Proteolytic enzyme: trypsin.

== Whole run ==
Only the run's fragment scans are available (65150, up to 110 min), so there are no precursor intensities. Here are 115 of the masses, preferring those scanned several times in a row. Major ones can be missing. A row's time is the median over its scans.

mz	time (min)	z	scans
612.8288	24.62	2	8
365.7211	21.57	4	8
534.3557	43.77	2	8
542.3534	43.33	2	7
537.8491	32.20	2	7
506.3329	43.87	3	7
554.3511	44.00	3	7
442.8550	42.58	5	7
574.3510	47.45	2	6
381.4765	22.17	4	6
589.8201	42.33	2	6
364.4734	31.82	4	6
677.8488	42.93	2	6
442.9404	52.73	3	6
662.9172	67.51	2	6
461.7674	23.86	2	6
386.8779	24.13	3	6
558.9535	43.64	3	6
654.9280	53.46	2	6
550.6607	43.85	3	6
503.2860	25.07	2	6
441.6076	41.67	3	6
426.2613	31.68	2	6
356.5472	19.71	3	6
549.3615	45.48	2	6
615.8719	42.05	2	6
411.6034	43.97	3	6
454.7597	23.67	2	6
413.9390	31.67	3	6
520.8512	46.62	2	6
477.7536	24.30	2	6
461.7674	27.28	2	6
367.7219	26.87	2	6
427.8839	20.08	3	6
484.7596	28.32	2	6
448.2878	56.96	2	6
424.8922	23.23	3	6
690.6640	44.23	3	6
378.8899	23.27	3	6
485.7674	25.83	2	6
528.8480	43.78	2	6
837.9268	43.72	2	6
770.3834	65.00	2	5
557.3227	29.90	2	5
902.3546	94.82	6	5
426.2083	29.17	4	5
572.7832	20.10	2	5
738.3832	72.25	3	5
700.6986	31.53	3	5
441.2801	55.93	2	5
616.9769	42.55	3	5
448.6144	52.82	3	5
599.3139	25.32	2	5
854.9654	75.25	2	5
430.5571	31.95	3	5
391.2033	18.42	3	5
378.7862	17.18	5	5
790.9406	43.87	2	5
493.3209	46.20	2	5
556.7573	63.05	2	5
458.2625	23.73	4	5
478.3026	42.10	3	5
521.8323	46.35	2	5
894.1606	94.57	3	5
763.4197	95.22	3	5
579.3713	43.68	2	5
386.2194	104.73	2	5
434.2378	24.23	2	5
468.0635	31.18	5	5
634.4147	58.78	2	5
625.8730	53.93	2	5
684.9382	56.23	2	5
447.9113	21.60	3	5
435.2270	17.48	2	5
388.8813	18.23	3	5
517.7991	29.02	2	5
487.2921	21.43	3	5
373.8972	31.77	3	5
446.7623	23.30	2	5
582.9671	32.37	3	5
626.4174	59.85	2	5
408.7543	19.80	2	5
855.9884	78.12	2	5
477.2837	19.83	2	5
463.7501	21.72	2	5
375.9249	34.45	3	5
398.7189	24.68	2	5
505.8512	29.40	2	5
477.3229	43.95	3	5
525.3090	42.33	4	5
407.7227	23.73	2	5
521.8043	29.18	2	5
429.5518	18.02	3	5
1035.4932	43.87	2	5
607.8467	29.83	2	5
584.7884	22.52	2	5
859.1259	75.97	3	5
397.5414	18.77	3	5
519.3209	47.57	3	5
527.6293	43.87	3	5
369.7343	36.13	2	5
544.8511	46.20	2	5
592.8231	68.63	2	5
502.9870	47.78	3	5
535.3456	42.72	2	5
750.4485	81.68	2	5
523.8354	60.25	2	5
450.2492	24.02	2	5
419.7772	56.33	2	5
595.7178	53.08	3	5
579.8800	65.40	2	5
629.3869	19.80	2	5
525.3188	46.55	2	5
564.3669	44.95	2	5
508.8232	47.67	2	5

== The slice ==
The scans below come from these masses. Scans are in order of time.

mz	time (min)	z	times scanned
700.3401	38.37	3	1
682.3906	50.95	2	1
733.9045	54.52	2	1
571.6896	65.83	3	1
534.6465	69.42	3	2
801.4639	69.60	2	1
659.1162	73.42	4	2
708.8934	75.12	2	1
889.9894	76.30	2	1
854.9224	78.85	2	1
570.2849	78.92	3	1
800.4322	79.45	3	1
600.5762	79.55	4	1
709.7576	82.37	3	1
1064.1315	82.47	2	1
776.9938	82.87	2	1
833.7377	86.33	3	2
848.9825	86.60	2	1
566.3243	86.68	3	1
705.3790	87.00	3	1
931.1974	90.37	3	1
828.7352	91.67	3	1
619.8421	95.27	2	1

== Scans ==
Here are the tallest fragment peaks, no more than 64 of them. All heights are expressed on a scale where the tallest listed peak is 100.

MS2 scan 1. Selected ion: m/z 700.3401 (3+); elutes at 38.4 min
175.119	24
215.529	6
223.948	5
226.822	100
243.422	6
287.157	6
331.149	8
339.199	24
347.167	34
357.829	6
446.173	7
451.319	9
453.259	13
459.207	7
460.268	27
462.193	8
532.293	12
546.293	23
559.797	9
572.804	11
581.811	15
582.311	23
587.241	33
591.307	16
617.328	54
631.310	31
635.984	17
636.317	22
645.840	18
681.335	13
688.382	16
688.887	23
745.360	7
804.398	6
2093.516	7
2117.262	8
Likeliest peptide: none found

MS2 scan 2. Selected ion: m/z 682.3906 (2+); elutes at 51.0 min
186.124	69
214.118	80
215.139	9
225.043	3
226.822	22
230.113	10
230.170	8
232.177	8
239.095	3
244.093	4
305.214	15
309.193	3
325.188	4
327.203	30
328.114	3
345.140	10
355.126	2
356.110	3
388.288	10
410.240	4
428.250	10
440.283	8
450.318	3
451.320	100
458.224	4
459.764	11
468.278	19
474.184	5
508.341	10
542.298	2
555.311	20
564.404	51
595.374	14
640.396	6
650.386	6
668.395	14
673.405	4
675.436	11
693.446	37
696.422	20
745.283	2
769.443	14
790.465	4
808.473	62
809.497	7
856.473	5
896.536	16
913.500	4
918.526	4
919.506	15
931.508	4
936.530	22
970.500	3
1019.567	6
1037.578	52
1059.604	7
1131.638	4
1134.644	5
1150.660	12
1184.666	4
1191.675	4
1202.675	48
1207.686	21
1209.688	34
Likeliest peptide: NVITQDELK[TMTpro]
Conf.: 99%
Matched peaks: 186.124 -> a2 | 214.118 -> b2 | 215.139 -> int(IT) | 230.113 -> int(TQ) | 244.093 -> int(QD) | 305.214 -> tag ion | 309.193 -> b3-H2O | 327.203 -> b3 | 345.140 -> int(TQD) | 410.240 -> b4-H2O | 428.250 -> b4 | 451.320 -> y1 | 458.224 -> int(ITQD) | 459.764 -> y5-H2O++ | 474.184 -> int(TQDE) | 564.404 -> y2 | 675.436 -> y3-H2O | 693.446 -> y3 | 790.465 -> y4-H2O | 808.473 -> y4 | 918.526 -> y5-H2O | 919.506 -> y5-NH3 | 936.530 -> y5 | 1019.567 -> y6-H2O | 1037.578 -> y6 | 1150.660 -> y7

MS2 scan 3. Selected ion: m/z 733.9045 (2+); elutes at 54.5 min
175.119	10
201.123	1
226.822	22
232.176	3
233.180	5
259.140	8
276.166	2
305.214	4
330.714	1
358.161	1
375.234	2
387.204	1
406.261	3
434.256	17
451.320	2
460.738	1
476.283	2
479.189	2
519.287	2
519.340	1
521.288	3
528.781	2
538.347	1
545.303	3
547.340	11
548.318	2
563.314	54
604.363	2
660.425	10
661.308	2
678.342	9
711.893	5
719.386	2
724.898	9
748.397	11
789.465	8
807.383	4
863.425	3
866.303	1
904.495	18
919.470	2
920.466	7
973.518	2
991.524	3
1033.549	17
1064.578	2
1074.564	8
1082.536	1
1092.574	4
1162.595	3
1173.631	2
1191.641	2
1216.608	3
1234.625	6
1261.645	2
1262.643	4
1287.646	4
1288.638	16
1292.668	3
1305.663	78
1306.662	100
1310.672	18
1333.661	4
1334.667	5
Likeliest peptide: [TMTpro]-EILQ[Deamidated]DSTVTR
Conf.: 99%
Matched peaks: 175.119 -> y1 | 201.123 -> int(TV) | 259.140 -> y2-NH3 | 276.166 -> y2 | 305.214 -> tag ion | 358.161 -> int(LQ[Deamidated]D) | 375.234 -> y3 | 406.261 -> a1 | 434.256 -> b1 | 460.738 -> y8++ | 476.283 -> y4 | 519.340 -> a2 | 545.303 -> y5-H2O | 547.340 -> b2 | 563.314 -> y5 | 660.425 -> b3 | 661.308 -> y6-NH3 | 678.342 -> y6 | 724.898 -> precursor-H2O++ | 789.465 -> b4 | 807.383 -> y7 | 904.495 -> b5 | 920.466 -> y8 | 973.518 -> b6-H2O | 991.524 -> b6 | 1033.549 -> y9 | 1064.578 -> a7 | 1074.564 -> b7-H2O | 1092.574 -> b7 | 1173.631 -> b8-H2O | 1191.641 -> b8

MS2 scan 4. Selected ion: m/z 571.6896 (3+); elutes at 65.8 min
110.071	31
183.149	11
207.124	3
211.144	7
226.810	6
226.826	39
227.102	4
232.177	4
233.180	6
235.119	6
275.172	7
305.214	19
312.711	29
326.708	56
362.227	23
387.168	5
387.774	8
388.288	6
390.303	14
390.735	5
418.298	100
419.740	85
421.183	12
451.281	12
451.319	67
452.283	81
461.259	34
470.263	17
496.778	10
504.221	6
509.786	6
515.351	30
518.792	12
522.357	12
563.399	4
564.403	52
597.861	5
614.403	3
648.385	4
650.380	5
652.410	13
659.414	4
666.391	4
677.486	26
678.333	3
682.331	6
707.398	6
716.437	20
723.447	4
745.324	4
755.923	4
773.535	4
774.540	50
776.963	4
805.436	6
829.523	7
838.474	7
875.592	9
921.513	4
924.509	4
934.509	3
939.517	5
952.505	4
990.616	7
Likeliest peptide: [TMTpro]-LPHADTPLLK[TMTpro]
Conf.: 99%
Matched peaks: 110.071 -> H immonium | 183.149 -> int(PL-CO) | 207.124 -> int(PH-CO) | 211.144 -> int(PL) | 235.119 -> int(PH) | 305.214 -> tag ion | 326.708 -> b3++ | 362.227 -> b4++ | 387.774 -> y4++ | 390.303 -> a1 | 418.298 -> b1 | 419.740 -> b5++ | 421.183 -> int(PHAD) | 451.319 -> y1 | 461.259 -> b6-H2O++ | 470.263 -> b6++ | 509.786 -> b7-H2O++ | 515.351 -> b2 | 518.792 -> b7++ | 564.403 -> y2 | 648.385 -> y9++ | 652.410 -> b3 | 677.486 -> y3 | 723.447 -> b4 | 774.540 -> y4 | 838.474 -> b5 | 875.592 -> y5 | 921.513 -> b6-H2O | 939.517 -> b6 | 990.616 -> y6

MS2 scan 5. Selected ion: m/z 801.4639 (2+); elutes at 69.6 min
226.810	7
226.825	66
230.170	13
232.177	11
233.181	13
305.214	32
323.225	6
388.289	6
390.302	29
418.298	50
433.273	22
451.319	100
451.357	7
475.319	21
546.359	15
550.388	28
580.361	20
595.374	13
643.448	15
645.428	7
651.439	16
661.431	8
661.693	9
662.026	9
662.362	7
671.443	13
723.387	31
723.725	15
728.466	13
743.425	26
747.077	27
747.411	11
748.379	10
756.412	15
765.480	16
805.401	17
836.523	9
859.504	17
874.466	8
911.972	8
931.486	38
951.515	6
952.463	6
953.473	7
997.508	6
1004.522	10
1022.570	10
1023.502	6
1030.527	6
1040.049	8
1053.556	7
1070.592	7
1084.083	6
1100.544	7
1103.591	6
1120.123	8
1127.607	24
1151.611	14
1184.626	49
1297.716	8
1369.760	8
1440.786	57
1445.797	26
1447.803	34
Likeliest peptide: [TMTpro]-LGPVGMYEK[TMTpro]
Conf.: 99%
Matched peaks: 305.214 -> tag ion | 390.302 -> a1 | 418.298 -> b1 | 451.319 -> y1 | 475.319 -> b2 | 580.361 -> y2 | 643.448 -> a4 | 671.443 -> b4 | 728.466 -> b5 | 743.425 -> y3 | 859.504 -> b6 | 874.466 -> y4 | 931.486 -> y5 | 1022.570 -> b7 | 1127.607 -> y7 | 1151.611 -> b8 | 1184.626 -> y8

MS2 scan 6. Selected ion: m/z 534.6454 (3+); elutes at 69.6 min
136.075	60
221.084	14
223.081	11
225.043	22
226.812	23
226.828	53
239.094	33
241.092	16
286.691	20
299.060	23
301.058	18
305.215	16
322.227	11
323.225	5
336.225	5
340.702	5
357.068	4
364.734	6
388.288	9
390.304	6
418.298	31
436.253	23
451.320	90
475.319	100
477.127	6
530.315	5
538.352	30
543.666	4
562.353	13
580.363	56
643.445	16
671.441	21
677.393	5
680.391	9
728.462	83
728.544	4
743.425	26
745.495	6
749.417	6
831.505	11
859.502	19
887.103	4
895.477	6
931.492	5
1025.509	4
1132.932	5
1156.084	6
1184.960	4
The same neutral mass as scan 5, at another charge and at about the same time. Shared peaks include scan 5's b2, b4, b5, b6, y1, y2, y3 and y5.
Likeliest peptide: [TMTpro]-LGPVGMYEK[TMTpro]
Conf.: 99%
Matched peaks: 136.075 -> Y immonium | 305.215 -> tag ion | 390.304 -> a1 | 418.298 -> b1 | 451.320 -> y1 | 475.319 -> b2 | 562.353 -> y2-H2O | 580.363 -> y2 | 643.445 -> a4 | 671.441 -> b4 | 728.462 -> b5 | 743.425 -> y3 | 831.505 -> a6 | 859.502 -> b6 | 931.492 -> y5

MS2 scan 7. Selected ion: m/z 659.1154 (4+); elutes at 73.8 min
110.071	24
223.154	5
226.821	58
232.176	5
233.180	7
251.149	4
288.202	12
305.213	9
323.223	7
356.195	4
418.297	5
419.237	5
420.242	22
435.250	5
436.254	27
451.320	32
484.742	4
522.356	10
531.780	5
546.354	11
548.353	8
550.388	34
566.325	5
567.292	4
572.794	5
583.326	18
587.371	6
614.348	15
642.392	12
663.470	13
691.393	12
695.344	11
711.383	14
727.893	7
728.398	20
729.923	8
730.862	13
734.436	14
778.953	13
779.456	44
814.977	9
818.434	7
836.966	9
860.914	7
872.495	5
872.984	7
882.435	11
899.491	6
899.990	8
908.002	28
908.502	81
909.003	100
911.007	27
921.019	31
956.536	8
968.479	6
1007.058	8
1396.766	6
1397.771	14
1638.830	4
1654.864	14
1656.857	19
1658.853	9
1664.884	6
Likeliest peptide: [TMTpro]-MM[Oxidation]IADIHEQAPYLHIVK[TMTpro]
Conf.: 95%
Matched peaks: 110.071 -> H immonium | 305.213 -> y5+++ | 436.254 -> b1 | 451.320 -> y1 | 550.388 -> y2 | 587.371 -> y7++ | 663.470 -> y3 | 695.344 -> b9++ | 730.862 -> b10++ | 818.434 -> b5-CH4SO | 860.914 -> b12++ | 882.435 -> b5

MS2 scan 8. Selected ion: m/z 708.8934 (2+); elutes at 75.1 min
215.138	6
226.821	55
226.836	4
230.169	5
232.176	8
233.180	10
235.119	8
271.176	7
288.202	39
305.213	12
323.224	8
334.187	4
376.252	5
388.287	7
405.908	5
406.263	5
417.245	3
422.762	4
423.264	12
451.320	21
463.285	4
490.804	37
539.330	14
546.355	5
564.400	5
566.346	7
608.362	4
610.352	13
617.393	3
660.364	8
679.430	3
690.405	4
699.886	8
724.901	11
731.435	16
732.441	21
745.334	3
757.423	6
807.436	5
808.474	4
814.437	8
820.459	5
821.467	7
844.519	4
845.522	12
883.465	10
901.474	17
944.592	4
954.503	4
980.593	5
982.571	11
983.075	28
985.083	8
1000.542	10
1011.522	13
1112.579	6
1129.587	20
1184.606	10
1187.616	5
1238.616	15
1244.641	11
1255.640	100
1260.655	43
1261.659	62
Likeliest peptide: [TMTpro]-TGFFGSVEIR
Conf.: 99%
Matched peaks: 271.176 -> y2-NH3 | 288.202 -> y2 | 305.213 -> tag ion | 406.263 -> b1 | 417.245 -> y3 | 463.285 -> b2 | 610.352 -> b3 | 660.364 -> y6 | 699.886 -> precursor-H2O++ | 757.423 -> b4 | 807.436 -> y7 | 814.437 -> b5 | 883.465 -> b6-H2O | 901.474 -> b6 | 954.503 -> y8 | 1000.542 -> b7 | 1011.522 -> y9 | 1129.587 -> b8

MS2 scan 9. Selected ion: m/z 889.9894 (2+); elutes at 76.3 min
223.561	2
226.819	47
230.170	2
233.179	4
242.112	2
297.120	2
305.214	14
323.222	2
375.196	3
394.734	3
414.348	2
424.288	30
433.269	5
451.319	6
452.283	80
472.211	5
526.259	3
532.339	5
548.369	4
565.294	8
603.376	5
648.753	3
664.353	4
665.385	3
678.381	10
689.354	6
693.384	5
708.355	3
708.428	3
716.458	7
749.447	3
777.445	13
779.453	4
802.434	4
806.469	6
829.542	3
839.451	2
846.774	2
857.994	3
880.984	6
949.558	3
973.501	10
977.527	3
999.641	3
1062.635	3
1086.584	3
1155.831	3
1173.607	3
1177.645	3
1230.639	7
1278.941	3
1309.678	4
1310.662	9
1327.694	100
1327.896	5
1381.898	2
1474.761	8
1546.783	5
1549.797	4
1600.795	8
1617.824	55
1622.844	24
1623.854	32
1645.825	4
Likeliest peptide: [TMTpro]-FPGSLGNLSINAER
Conf.: 99%
Matched peaks: 242.112 -> int(PGS) | 305.214 -> tag ion | 375.196 -> y3 | 424.288 -> a1 | 452.283 -> b1 | 472.211 -> y4-NH3 | 526.259 -> int(PGSLGN) | 664.353 -> y13++ | 665.385 -> a4 | 689.354 -> y6 | 693.384 -> b4 | 802.434 -> y7 | 806.469 -> b5 | 880.984 -> precursor-H2O++ | 973.501 -> y9 | 977.527 -> b7 | 1086.584 -> y10 | 1173.607 -> y11 | 1177.645 -> b9 | 1230.639 -> y12 | 1309.678 -> y13-H2O | 1310.662 -> y13-NH3 | 1327.694 -> y13
Apparently also in the isolation window: [TMTpro]-QVAILAVAGAEK[TMTpro], 2+, precursor 889.55. Ions: 451.319 -> y1 | 532.339 -> b2 | 603.376 -> b3 | 716.458 -> b4 | 779.453 -> y5 | 829.542 -> b5 | 949.558 -> y7 | 999.641 -> b7 | 1062.635 -> y8

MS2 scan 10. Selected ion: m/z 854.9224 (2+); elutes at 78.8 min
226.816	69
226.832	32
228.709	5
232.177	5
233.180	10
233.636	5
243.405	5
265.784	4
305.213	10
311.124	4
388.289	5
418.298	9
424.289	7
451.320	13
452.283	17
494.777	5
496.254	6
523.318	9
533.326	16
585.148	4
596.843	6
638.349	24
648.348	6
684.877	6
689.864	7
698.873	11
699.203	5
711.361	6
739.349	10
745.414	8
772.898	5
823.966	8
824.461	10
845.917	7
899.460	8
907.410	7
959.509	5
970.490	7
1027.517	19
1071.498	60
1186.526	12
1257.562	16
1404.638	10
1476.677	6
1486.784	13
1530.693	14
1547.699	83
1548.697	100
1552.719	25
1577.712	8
Likeliest peptide: [TMTpro]-FADFNAGWYASR
Conf.: 99%
Matched peaks: 305.213 -> tag ion | 424.289 -> a1 | 452.283 -> b1 | 496.254 -> y4 | 523.318 -> b2 | 638.349 -> b3 | 739.349 -> y6 | 845.917 -> precursor-H2O++ | 899.460 -> b5 | 907.410 -> y8-NH3 | 970.490 -> b6 | 1027.517 -> b7 | 1071.498 -> y9 | 1186.526 -> y10 | 1257.562 -> y11

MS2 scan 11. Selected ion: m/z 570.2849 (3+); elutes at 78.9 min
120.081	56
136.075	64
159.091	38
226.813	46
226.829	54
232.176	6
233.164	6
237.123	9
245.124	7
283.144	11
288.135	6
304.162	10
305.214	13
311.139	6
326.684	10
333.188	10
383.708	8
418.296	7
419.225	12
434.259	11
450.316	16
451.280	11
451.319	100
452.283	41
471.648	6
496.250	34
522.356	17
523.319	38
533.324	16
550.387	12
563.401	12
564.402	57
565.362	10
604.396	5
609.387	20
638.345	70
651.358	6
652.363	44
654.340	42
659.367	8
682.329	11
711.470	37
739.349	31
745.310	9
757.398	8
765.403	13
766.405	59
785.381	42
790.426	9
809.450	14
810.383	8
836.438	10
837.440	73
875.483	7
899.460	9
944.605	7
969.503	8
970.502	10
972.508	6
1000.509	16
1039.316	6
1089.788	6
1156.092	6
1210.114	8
The same neutral mass as scan 10, in a different charge state and at about the same time. Shared peaks include scan 10's b1, b2, b3, b5, b6, y4 and y6.
Likeliest peptide: [TMTpro]-FADFNAGWYASR
Conf.: 99%
Matched peaks: 120.081 -> F immonium | 136.075 -> Y immonium | 159.091 -> W immonium | 245.124 -> y2-NH3 | 305.214 -> tag ion | 333.188 -> y3 | 452.283 -> b1 | 496.250 -> y4 | 523.319 -> b2 | 638.345 -> b3 | 682.329 -> y5 | 739.349 -> y6 | 810.383 -> y7 | 899.460 -> b5 | 970.502 -> b6
Apparently also in the isolation window: [TMTpro]-FAENAYFIK[TMTpro], 3+, precursor 570.99. Ions: 451.319 -> y1 | 564.402 -> y2 | 652.363 -> b3 | 711.470 -> y3 | 766.405 -> b4 | 837.440 -> b5 | 1000.509 -> b6

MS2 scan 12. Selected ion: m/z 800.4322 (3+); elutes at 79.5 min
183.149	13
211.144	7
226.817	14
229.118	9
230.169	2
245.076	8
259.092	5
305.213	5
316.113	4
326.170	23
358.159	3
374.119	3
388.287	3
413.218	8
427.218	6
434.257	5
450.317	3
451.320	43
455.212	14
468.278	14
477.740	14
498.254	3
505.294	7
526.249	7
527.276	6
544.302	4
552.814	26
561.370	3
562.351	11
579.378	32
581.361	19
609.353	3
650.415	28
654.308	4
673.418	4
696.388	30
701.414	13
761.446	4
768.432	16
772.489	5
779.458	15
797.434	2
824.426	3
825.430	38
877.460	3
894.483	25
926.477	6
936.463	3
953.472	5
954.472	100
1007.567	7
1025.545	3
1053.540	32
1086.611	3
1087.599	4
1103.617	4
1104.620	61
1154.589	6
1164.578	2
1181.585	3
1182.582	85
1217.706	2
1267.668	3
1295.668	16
Likeliest peptide: [TMTpro]-YIDEEVEIPLDEAQK[TMTpro]
Conf.: 99%
Matched peaks: 183.149 -> int(IP-CO) | 211.144 -> int(IP) | 229.118 -> int(ID) | 245.076 -> int(DE) | 259.092 -> int(EE) | 305.213 -> tag ion | 316.113 -> int(DEA) | 326.170 -> int(PLD) | 358.159 -> int(IDE) | 374.119 -> int(DEE) | 451.320 -> y1 | 455.212 -> int(PLDE) | 468.278 -> b1 | 526.249 -> int(PLDEA) | 544.302 -> y7-NH3++ | 552.814 -> y7++ | 561.370 -> y2-H2O | 562.351 -> y2-NH3 | 579.378 -> y2 | 581.361 -> b2 | 609.353 -> y8++ | 650.415 -> y3 | 654.308 -> int(PLDEAQ) | 696.388 -> b3 | 761.446 -> y4-H2O | 779.458 -> y4 | 797.434 -> a4 | 825.430 -> b4 | 877.460 -> y5-NH3 | 894.483 -> y5 | 926.477 -> a5 | 936.463 -> b5-H2O | 954.472 -> b5 | 1007.567 -> y6 | 1025.545 -> a6 | 1053.540 -> b6 | 1086.611 -> y7-H2O | 1087.599 -> y7-NH3 | 1104.620 -> y7 | 1154.589 -> a7 | 1164.578 -> b7-H2O | 1182.582 -> b7 | 1217.706 -> y8 | 1267.668 -> a8 | 1295.668 -> b8

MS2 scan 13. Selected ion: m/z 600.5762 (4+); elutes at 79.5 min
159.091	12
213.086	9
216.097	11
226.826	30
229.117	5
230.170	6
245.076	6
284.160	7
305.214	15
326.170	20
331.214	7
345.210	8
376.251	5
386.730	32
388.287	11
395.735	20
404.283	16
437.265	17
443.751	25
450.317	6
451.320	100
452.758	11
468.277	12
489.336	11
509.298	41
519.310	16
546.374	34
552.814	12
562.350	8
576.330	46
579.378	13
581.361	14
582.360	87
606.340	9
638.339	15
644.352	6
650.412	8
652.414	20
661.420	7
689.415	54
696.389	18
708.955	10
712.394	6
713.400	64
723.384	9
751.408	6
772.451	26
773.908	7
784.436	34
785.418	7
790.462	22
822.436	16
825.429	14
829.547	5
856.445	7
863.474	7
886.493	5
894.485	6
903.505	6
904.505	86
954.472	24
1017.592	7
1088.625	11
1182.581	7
Same neutral mass as scan 12, in a different charge state and at about the same time. Shared peaks include scan 12's b4, b5, b7, y1, y2, y3, y5 and y7++.
Likeliest peptide: [TMTpro]-YIDEEVEIPLDEAQK[TMTpro]
Conf.: 99%
Matched peaks: 305.214 -> tag ion | 451.320 -> y1 | 468.277 -> b1 | 552.814 -> y7++ | 562.350 -> y2-NH3 | 579.378 -> y2 | 581.361 -> b2 | 650.412 -> y3 | 696.389 -> b3 | 825.429 -> b4 | 894.485 -> y5 | 954.472 -> b5 | 1182.581 -> b7

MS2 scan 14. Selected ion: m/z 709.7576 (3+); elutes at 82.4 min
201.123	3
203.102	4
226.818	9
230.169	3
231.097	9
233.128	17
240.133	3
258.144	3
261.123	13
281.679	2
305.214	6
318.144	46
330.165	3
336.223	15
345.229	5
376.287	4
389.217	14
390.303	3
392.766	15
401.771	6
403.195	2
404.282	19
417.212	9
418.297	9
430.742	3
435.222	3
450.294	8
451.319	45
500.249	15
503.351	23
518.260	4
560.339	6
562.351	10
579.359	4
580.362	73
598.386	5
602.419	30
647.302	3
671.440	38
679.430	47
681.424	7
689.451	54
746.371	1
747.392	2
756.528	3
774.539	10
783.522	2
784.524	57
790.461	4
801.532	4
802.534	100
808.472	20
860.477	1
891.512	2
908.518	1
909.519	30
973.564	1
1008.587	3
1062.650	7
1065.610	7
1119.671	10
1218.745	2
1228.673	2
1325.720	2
Likeliest peptide: [TMTpro]-VVVSLPYGVTEVEK[TMTpro]
Conf.: 99%
Matched peaks: 201.123 -> int(SL) | 203.102 -> int(TE-CO) | 231.097 -> int(TE) | 233.128 -> int(PY-CO) | 240.133 -> int(GVT-H2O) | 258.144 -> int(GVT) | 261.123 -> int(PY) | 281.679 -> y2-H2O++ | 305.214 -> tag ion | 318.144 -> int(PYG) | 330.165 -> int(VTE) | 376.287 -> a1 | 404.282 -> b1 | 417.212 -> int(PYGV) | 451.319 -> y1 | 503.351 -> b2 | 518.260 -> int(PYGVT) | 562.351 -> y2-H2O | 580.362 -> y2 | 602.419 -> b3 | 647.302 -> int(PYGVTE) | 671.440 -> b4-H2O | 679.430 -> y3 | 689.451 -> b4 | 774.539 -> a5 | 784.524 -> b5-H2O | 790.461 -> y4-H2O | 802.534 -> b5 | 808.472 -> y4 | 891.512 -> y5-H2O | 909.519 -> y5 | 1008.587 -> y6 | 1062.650 -> b7 | 1065.610 -> y7 | 1119.671 -> b8 | 1218.745 -> b9 | 1228.673 -> y8 | 1325.720 -> y9

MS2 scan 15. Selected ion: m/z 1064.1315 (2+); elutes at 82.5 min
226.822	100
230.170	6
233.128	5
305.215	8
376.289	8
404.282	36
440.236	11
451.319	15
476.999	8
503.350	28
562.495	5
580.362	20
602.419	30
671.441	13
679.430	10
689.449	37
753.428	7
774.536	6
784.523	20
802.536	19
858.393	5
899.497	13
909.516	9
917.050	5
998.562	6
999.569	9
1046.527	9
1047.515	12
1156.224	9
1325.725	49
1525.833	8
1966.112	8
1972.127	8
Same neutral mass as scan 14, at another charge and at about the same time. The peaks in common include scan 14's b3, b4, b5, y1, y2, y3, y5 and y9.
Likeliest peptide: [TMTpro]-VVVSLPYGVTEVEK[TMTpro]
Conf.: 99%
Matched peaks: 305.215 -> tag ion | 376.289 -> a1 | 404.282 -> b1 | 451.319 -> y1 | 503.350 -> b2 | 580.362 -> y2 | 602.419 -> b3 | 671.441 -> b4-H2O | 679.430 -> y3 | 689.449 -> b4 | 774.536 -> a5 | 784.523 -> b5-H2O | 802.536 -> b5 | 909.516 -> y5 | 1325.725 -> y9 | 1525.833 -> y11

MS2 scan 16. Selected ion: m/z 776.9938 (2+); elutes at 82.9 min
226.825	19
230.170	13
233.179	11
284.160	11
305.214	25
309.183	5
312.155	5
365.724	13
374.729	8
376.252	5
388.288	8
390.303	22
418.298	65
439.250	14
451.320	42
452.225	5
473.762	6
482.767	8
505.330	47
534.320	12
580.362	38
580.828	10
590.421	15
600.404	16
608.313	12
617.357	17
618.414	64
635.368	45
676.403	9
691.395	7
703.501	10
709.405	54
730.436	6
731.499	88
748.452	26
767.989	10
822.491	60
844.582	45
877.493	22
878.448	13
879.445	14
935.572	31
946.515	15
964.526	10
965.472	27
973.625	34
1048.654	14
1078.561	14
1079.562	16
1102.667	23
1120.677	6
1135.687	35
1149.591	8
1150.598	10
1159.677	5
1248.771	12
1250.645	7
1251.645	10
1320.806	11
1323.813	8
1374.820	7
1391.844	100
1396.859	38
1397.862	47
Likeliest peptide: [TMTpro]-LSLIIEEK[TMTpro]
Conf.: 99%
Matched peaks: 305.214 -> tag ion | 390.303 -> a1 | 418.298 -> b1 | 451.320 -> y1 | 505.330 -> b2 | 580.362 -> y2 | 590.421 -> a3 | 600.404 -> b3-H2O | 618.414 -> b3 | 691.395 -> y3-H2O | 703.501 -> a4 | 709.405 -> y3 | 731.499 -> b4 | 767.989 -> precursor-H2O++ | 822.491 -> y4 | 844.582 -> b5 | 935.572 -> y5 | 973.625 -> b6 | 1048.654 -> y6 | 1102.667 -> b7 | 1135.687 -> y7
Apparently also in the isolation window: [TMTpro]-ASATIESLTALSGNVGVNYR, 3+, precursor 776.42. Ions: 452.225 -> y3 | 534.320 -> b3 | 608.313 -> y5 | 635.368 -> b4 | 748.452 -> b5 | 877.493 -> b6 | 878.448 -> y8 | 964.526 -> b7 | 1078.561 -> y10 | 1250.645 -> y12

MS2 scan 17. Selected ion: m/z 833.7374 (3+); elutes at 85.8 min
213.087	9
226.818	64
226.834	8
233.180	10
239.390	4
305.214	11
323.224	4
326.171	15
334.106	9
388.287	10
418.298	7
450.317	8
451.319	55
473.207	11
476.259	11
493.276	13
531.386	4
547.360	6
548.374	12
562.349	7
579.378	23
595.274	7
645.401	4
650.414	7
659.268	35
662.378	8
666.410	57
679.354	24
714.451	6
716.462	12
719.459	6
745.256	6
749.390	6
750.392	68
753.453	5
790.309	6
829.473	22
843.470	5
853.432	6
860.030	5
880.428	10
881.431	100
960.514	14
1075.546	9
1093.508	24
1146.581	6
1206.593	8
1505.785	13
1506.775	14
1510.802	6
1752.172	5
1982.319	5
Likeliest peptide: [TMTpro]-GMWAMPDLM[Oxidation]ADMYSQK[TMTpro]
Conf.: 99%
Matched peaks: 213.087 -> int(PD) | 305.214 -> tag ion | 326.171 -> int(PDL) | 334.106 -> int(M[Oxidation]AD) | 451.319 -> y1 | 473.207 -> int(PDLM[Oxidation]) | 493.276 -> b2 | 562.349 -> y2-NH3 | 579.378 -> y2 | 659.268 -> int(PDLM[Oxidation]AD) | 666.410 -> y3 | 679.354 -> b3 | 750.392 -> b4 | 829.473 -> y4 | 853.432 -> a5 | 881.431 -> b5 | 960.514 -> y5 | 1075.546 -> y6 | 1093.508 -> b7 | 1146.581 -> y7 | 1206.593 -> b8

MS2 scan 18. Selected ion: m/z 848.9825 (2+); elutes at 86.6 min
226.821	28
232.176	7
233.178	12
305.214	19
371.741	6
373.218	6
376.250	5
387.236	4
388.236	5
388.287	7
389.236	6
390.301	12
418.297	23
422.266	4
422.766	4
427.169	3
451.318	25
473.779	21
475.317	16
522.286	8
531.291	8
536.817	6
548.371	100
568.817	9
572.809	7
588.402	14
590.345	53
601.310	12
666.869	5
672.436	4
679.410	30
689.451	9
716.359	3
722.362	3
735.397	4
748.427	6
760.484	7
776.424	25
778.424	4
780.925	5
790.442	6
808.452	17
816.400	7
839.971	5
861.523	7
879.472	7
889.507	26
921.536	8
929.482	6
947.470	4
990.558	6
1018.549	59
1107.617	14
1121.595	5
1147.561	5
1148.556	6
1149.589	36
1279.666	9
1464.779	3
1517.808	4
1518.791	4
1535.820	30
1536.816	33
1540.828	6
Likeliest peptide: [TMTpro]-LGDWLEMPK[TMTpro]
Conf.: 99%
Matched peaks: 305.214 -> tag ion | 390.301 -> a1 | 418.297 -> b1 | 451.318 -> y1 | 475.317 -> b2 | 548.371 -> y2 | 590.345 -> b3 | 679.410 -> y3 | 748.427 -> a4 | 776.424 -> b4 | 790.442 -> y4-H2O | 808.452 -> y4 | 839.971 -> precursor-H2O++ | 889.507 -> b5 | 921.536 -> y5 | 990.558 -> a6 | 1018.549 -> b6 | 1107.617 -> y6 | 1121.595 -> a7 | 1149.589 -> b7 | 1279.666 -> y8
Apparently also in the isolation window: [TMTpro]-AVITATQM[Oxidation]MESMITNPMPTR, 3+, precursor 848.43. Ions: 373.218 -> y3 | 588.402 -> b3 | 601.310 -> y5 | 689.451 -> b4 | 760.484 -> b5 | 816.400 -> y7 | 929.482 -> y8 | 1147.561 -> y10

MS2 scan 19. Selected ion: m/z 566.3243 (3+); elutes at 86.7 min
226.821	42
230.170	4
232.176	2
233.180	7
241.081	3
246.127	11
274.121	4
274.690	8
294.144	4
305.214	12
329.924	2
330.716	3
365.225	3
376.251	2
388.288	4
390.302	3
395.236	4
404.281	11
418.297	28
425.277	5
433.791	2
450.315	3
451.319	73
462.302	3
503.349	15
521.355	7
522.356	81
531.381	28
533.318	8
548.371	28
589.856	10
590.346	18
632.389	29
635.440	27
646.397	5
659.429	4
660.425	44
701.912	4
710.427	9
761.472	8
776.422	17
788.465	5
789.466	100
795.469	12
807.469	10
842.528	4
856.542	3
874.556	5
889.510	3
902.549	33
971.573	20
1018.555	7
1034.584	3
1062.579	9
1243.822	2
Same neutral mass as scan 18, at another charge and at about the same time. Shared peaks include scan 18's b1, b3, b4, b5, b6, y1 and y2.
Likeliest peptide: [TMTpro]-LGDWLEMPK[TMTpro]
Conf.: 99%
Matched peaks: 274.690 -> y2++ | 305.214 -> tag ion | 390.302 -> a1 | 418.297 -> b1 | 451.319 -> y1 | 548.371 -> y2 | 590.346 -> b3 | 776.422 -> b4 | 889.510 -> b5 | 1018.555 -> b6

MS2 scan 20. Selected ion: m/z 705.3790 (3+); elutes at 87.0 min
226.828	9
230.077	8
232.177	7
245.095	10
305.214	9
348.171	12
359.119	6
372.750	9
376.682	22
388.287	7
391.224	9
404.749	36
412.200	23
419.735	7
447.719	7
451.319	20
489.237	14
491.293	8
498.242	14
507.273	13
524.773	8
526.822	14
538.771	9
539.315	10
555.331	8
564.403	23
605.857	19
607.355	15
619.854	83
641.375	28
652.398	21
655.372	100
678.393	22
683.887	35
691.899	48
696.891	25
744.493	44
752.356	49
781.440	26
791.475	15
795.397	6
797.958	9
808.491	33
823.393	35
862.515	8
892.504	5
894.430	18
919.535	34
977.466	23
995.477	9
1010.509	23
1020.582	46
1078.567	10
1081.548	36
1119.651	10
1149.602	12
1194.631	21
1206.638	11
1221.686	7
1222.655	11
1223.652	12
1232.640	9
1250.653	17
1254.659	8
Likeliest peptide: [TMTpro]-SDMGGAATVTGALAFAITR
Conf.: 99%
Matched peaks: 305.214 -> tag ion | 507.273 -> b2 | 607.355 -> y5 | 678.393 -> y6 | 752.356 -> b5 | 791.475 -> y7 | 795.397 -> a6 | 823.393 -> b6 | 862.515 -> y8 | 894.430 -> b7 | 919.535 -> y9 | 977.466 -> b8-H2O | 995.477 -> b8 | 1020.582 -> y10 | 1119.651 -> y11
Apparently also in the isolation window: [TMTpro]-FSLEGGDALIPM[Oxidation]LK[TMTpro], 3+, precursor 705.74. Ions: 451.319 -> y1 | 539.315 -> b2 | 564.403 -> y2 | 652.398 -> b3 | 781.440 -> b4 | 808.491 -> y4 | 1010.509 -> b7 | 1081.548 -> b8 | 1194.631 -> b9

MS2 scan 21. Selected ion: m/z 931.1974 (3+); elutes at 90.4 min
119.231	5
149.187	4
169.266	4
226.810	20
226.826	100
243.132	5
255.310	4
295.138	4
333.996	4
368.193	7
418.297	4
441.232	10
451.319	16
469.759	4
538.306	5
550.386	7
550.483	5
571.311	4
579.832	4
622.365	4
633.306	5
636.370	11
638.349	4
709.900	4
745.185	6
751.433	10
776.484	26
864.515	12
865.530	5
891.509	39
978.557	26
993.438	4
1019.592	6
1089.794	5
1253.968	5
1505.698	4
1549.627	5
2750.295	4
Likeliest peptide: [TMTpro]-MTTLLNPTIELIEQNPEVK[TMTpro]
Conf.: 90%
Matched peaks: 441.232 -> int(PTIE) | 451.319 -> y1 | 550.386 -> y2 | 638.349 -> b3 | 751.433 -> b4 | 776.484 -> y4 | 864.515 -> b5 | 978.557 -> b6

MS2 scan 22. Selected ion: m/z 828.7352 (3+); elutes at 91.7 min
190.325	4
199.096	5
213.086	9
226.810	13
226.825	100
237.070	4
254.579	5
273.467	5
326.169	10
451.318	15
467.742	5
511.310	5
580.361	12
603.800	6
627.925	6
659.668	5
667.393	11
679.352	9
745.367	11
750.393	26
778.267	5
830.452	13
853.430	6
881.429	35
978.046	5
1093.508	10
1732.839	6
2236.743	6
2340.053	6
Compared with scan 17, this peptide measures about 15.01 Da lighter. The peaks in common include scan 17's b3, b4, b5, b7 and y1.
Likeliest peptide: [TMTpro]-GMWAMPDLMADMYSQ[Deamidated]K[TMTpro]
Conf.: 99%
Matched peaks: 326.169 -> int(PDL) | 451.318 -> y1 | 580.361 -> y2 | 667.393 -> y3 | 679.352 -> b3 | 750.393 -> b4 | 830.452 -> y4 | 853.430 -> a5 | 881.429 -> b5 | 1093.508 -> b7

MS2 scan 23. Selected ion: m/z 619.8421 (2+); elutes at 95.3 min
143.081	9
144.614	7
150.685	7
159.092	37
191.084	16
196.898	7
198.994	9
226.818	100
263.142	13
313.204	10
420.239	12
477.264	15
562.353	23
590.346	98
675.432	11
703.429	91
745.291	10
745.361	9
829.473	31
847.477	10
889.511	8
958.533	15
Likeliest peptide: [TMTpro]-DGLIWSML
Conf.: 99%
Matched peaks: 159.092 -> W immonium | 263.142 -> y2 | 420.239 -> b1 | 477.264 -> b2 | 562.353 -> a3 | 590.346 -> b3 | 675.432 -> a4 | 703.429 -> b4 | 889.511 -> b5 | 958.533 -> b6-H2O

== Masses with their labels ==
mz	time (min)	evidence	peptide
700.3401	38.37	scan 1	no label
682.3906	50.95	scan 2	NVITQDELK[TMTpro]
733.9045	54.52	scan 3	[TMTpro]-EILQ[Deamidated]DSTVTR
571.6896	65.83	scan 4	[TMTpro]-LPHADTPLLK[TMTpro]
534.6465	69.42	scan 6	[TMTpro]-LGPVGMYEK[TMTpro]
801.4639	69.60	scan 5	[TMTpro]-LGPVGMYEK[TMTpro]
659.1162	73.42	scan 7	[TMTpro]-MM[Oxidation]IADIHEQAPYLHIVK[TMTpro]
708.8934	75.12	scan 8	[TMTpro]-TGFFGSVEIR
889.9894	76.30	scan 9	[TMTpro]-FPGSLGNLSINAER
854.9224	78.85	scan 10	[TMTpro]-FADFNAGWYASR
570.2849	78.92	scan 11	[TMTpro]-FADFNAGWYASR
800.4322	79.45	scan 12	[TMTpro]-YIDEEVEIPLDEAQK[TMTpro]
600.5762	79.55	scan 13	[TMTpro]-YIDEEVEIPLDEAQK[TMTpro]
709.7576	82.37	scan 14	[TMTpro]-VVVSLPYGVTEVEK[TMTpro]
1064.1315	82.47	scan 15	[TMTpro]-VVVSLPYGVTEVEK[TMTpro]
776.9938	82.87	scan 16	[TMTpro]-LSLIIEEK[TMTpro]
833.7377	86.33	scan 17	[TMTpro]-GMWAMPDLM[Oxidation]ADMYSQK[TMTpro]
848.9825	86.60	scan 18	[TMTpro]-LGDWLEMPK[TMTpro]
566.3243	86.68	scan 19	[TMTpro]-LGDWLEMPK[TMTpro]
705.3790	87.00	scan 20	[TMTpro]-SDMGGAATVTGALAFAITR
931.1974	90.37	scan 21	[TMTpro]-MTTLLNPTIELIEQNPEVK[TMTpro]
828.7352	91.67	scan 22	[TMTpro]-GMWAMPDLMADMYSQ[Deamidated]K[TMTpro]
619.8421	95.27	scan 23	[TMTpro]-DGLIWSML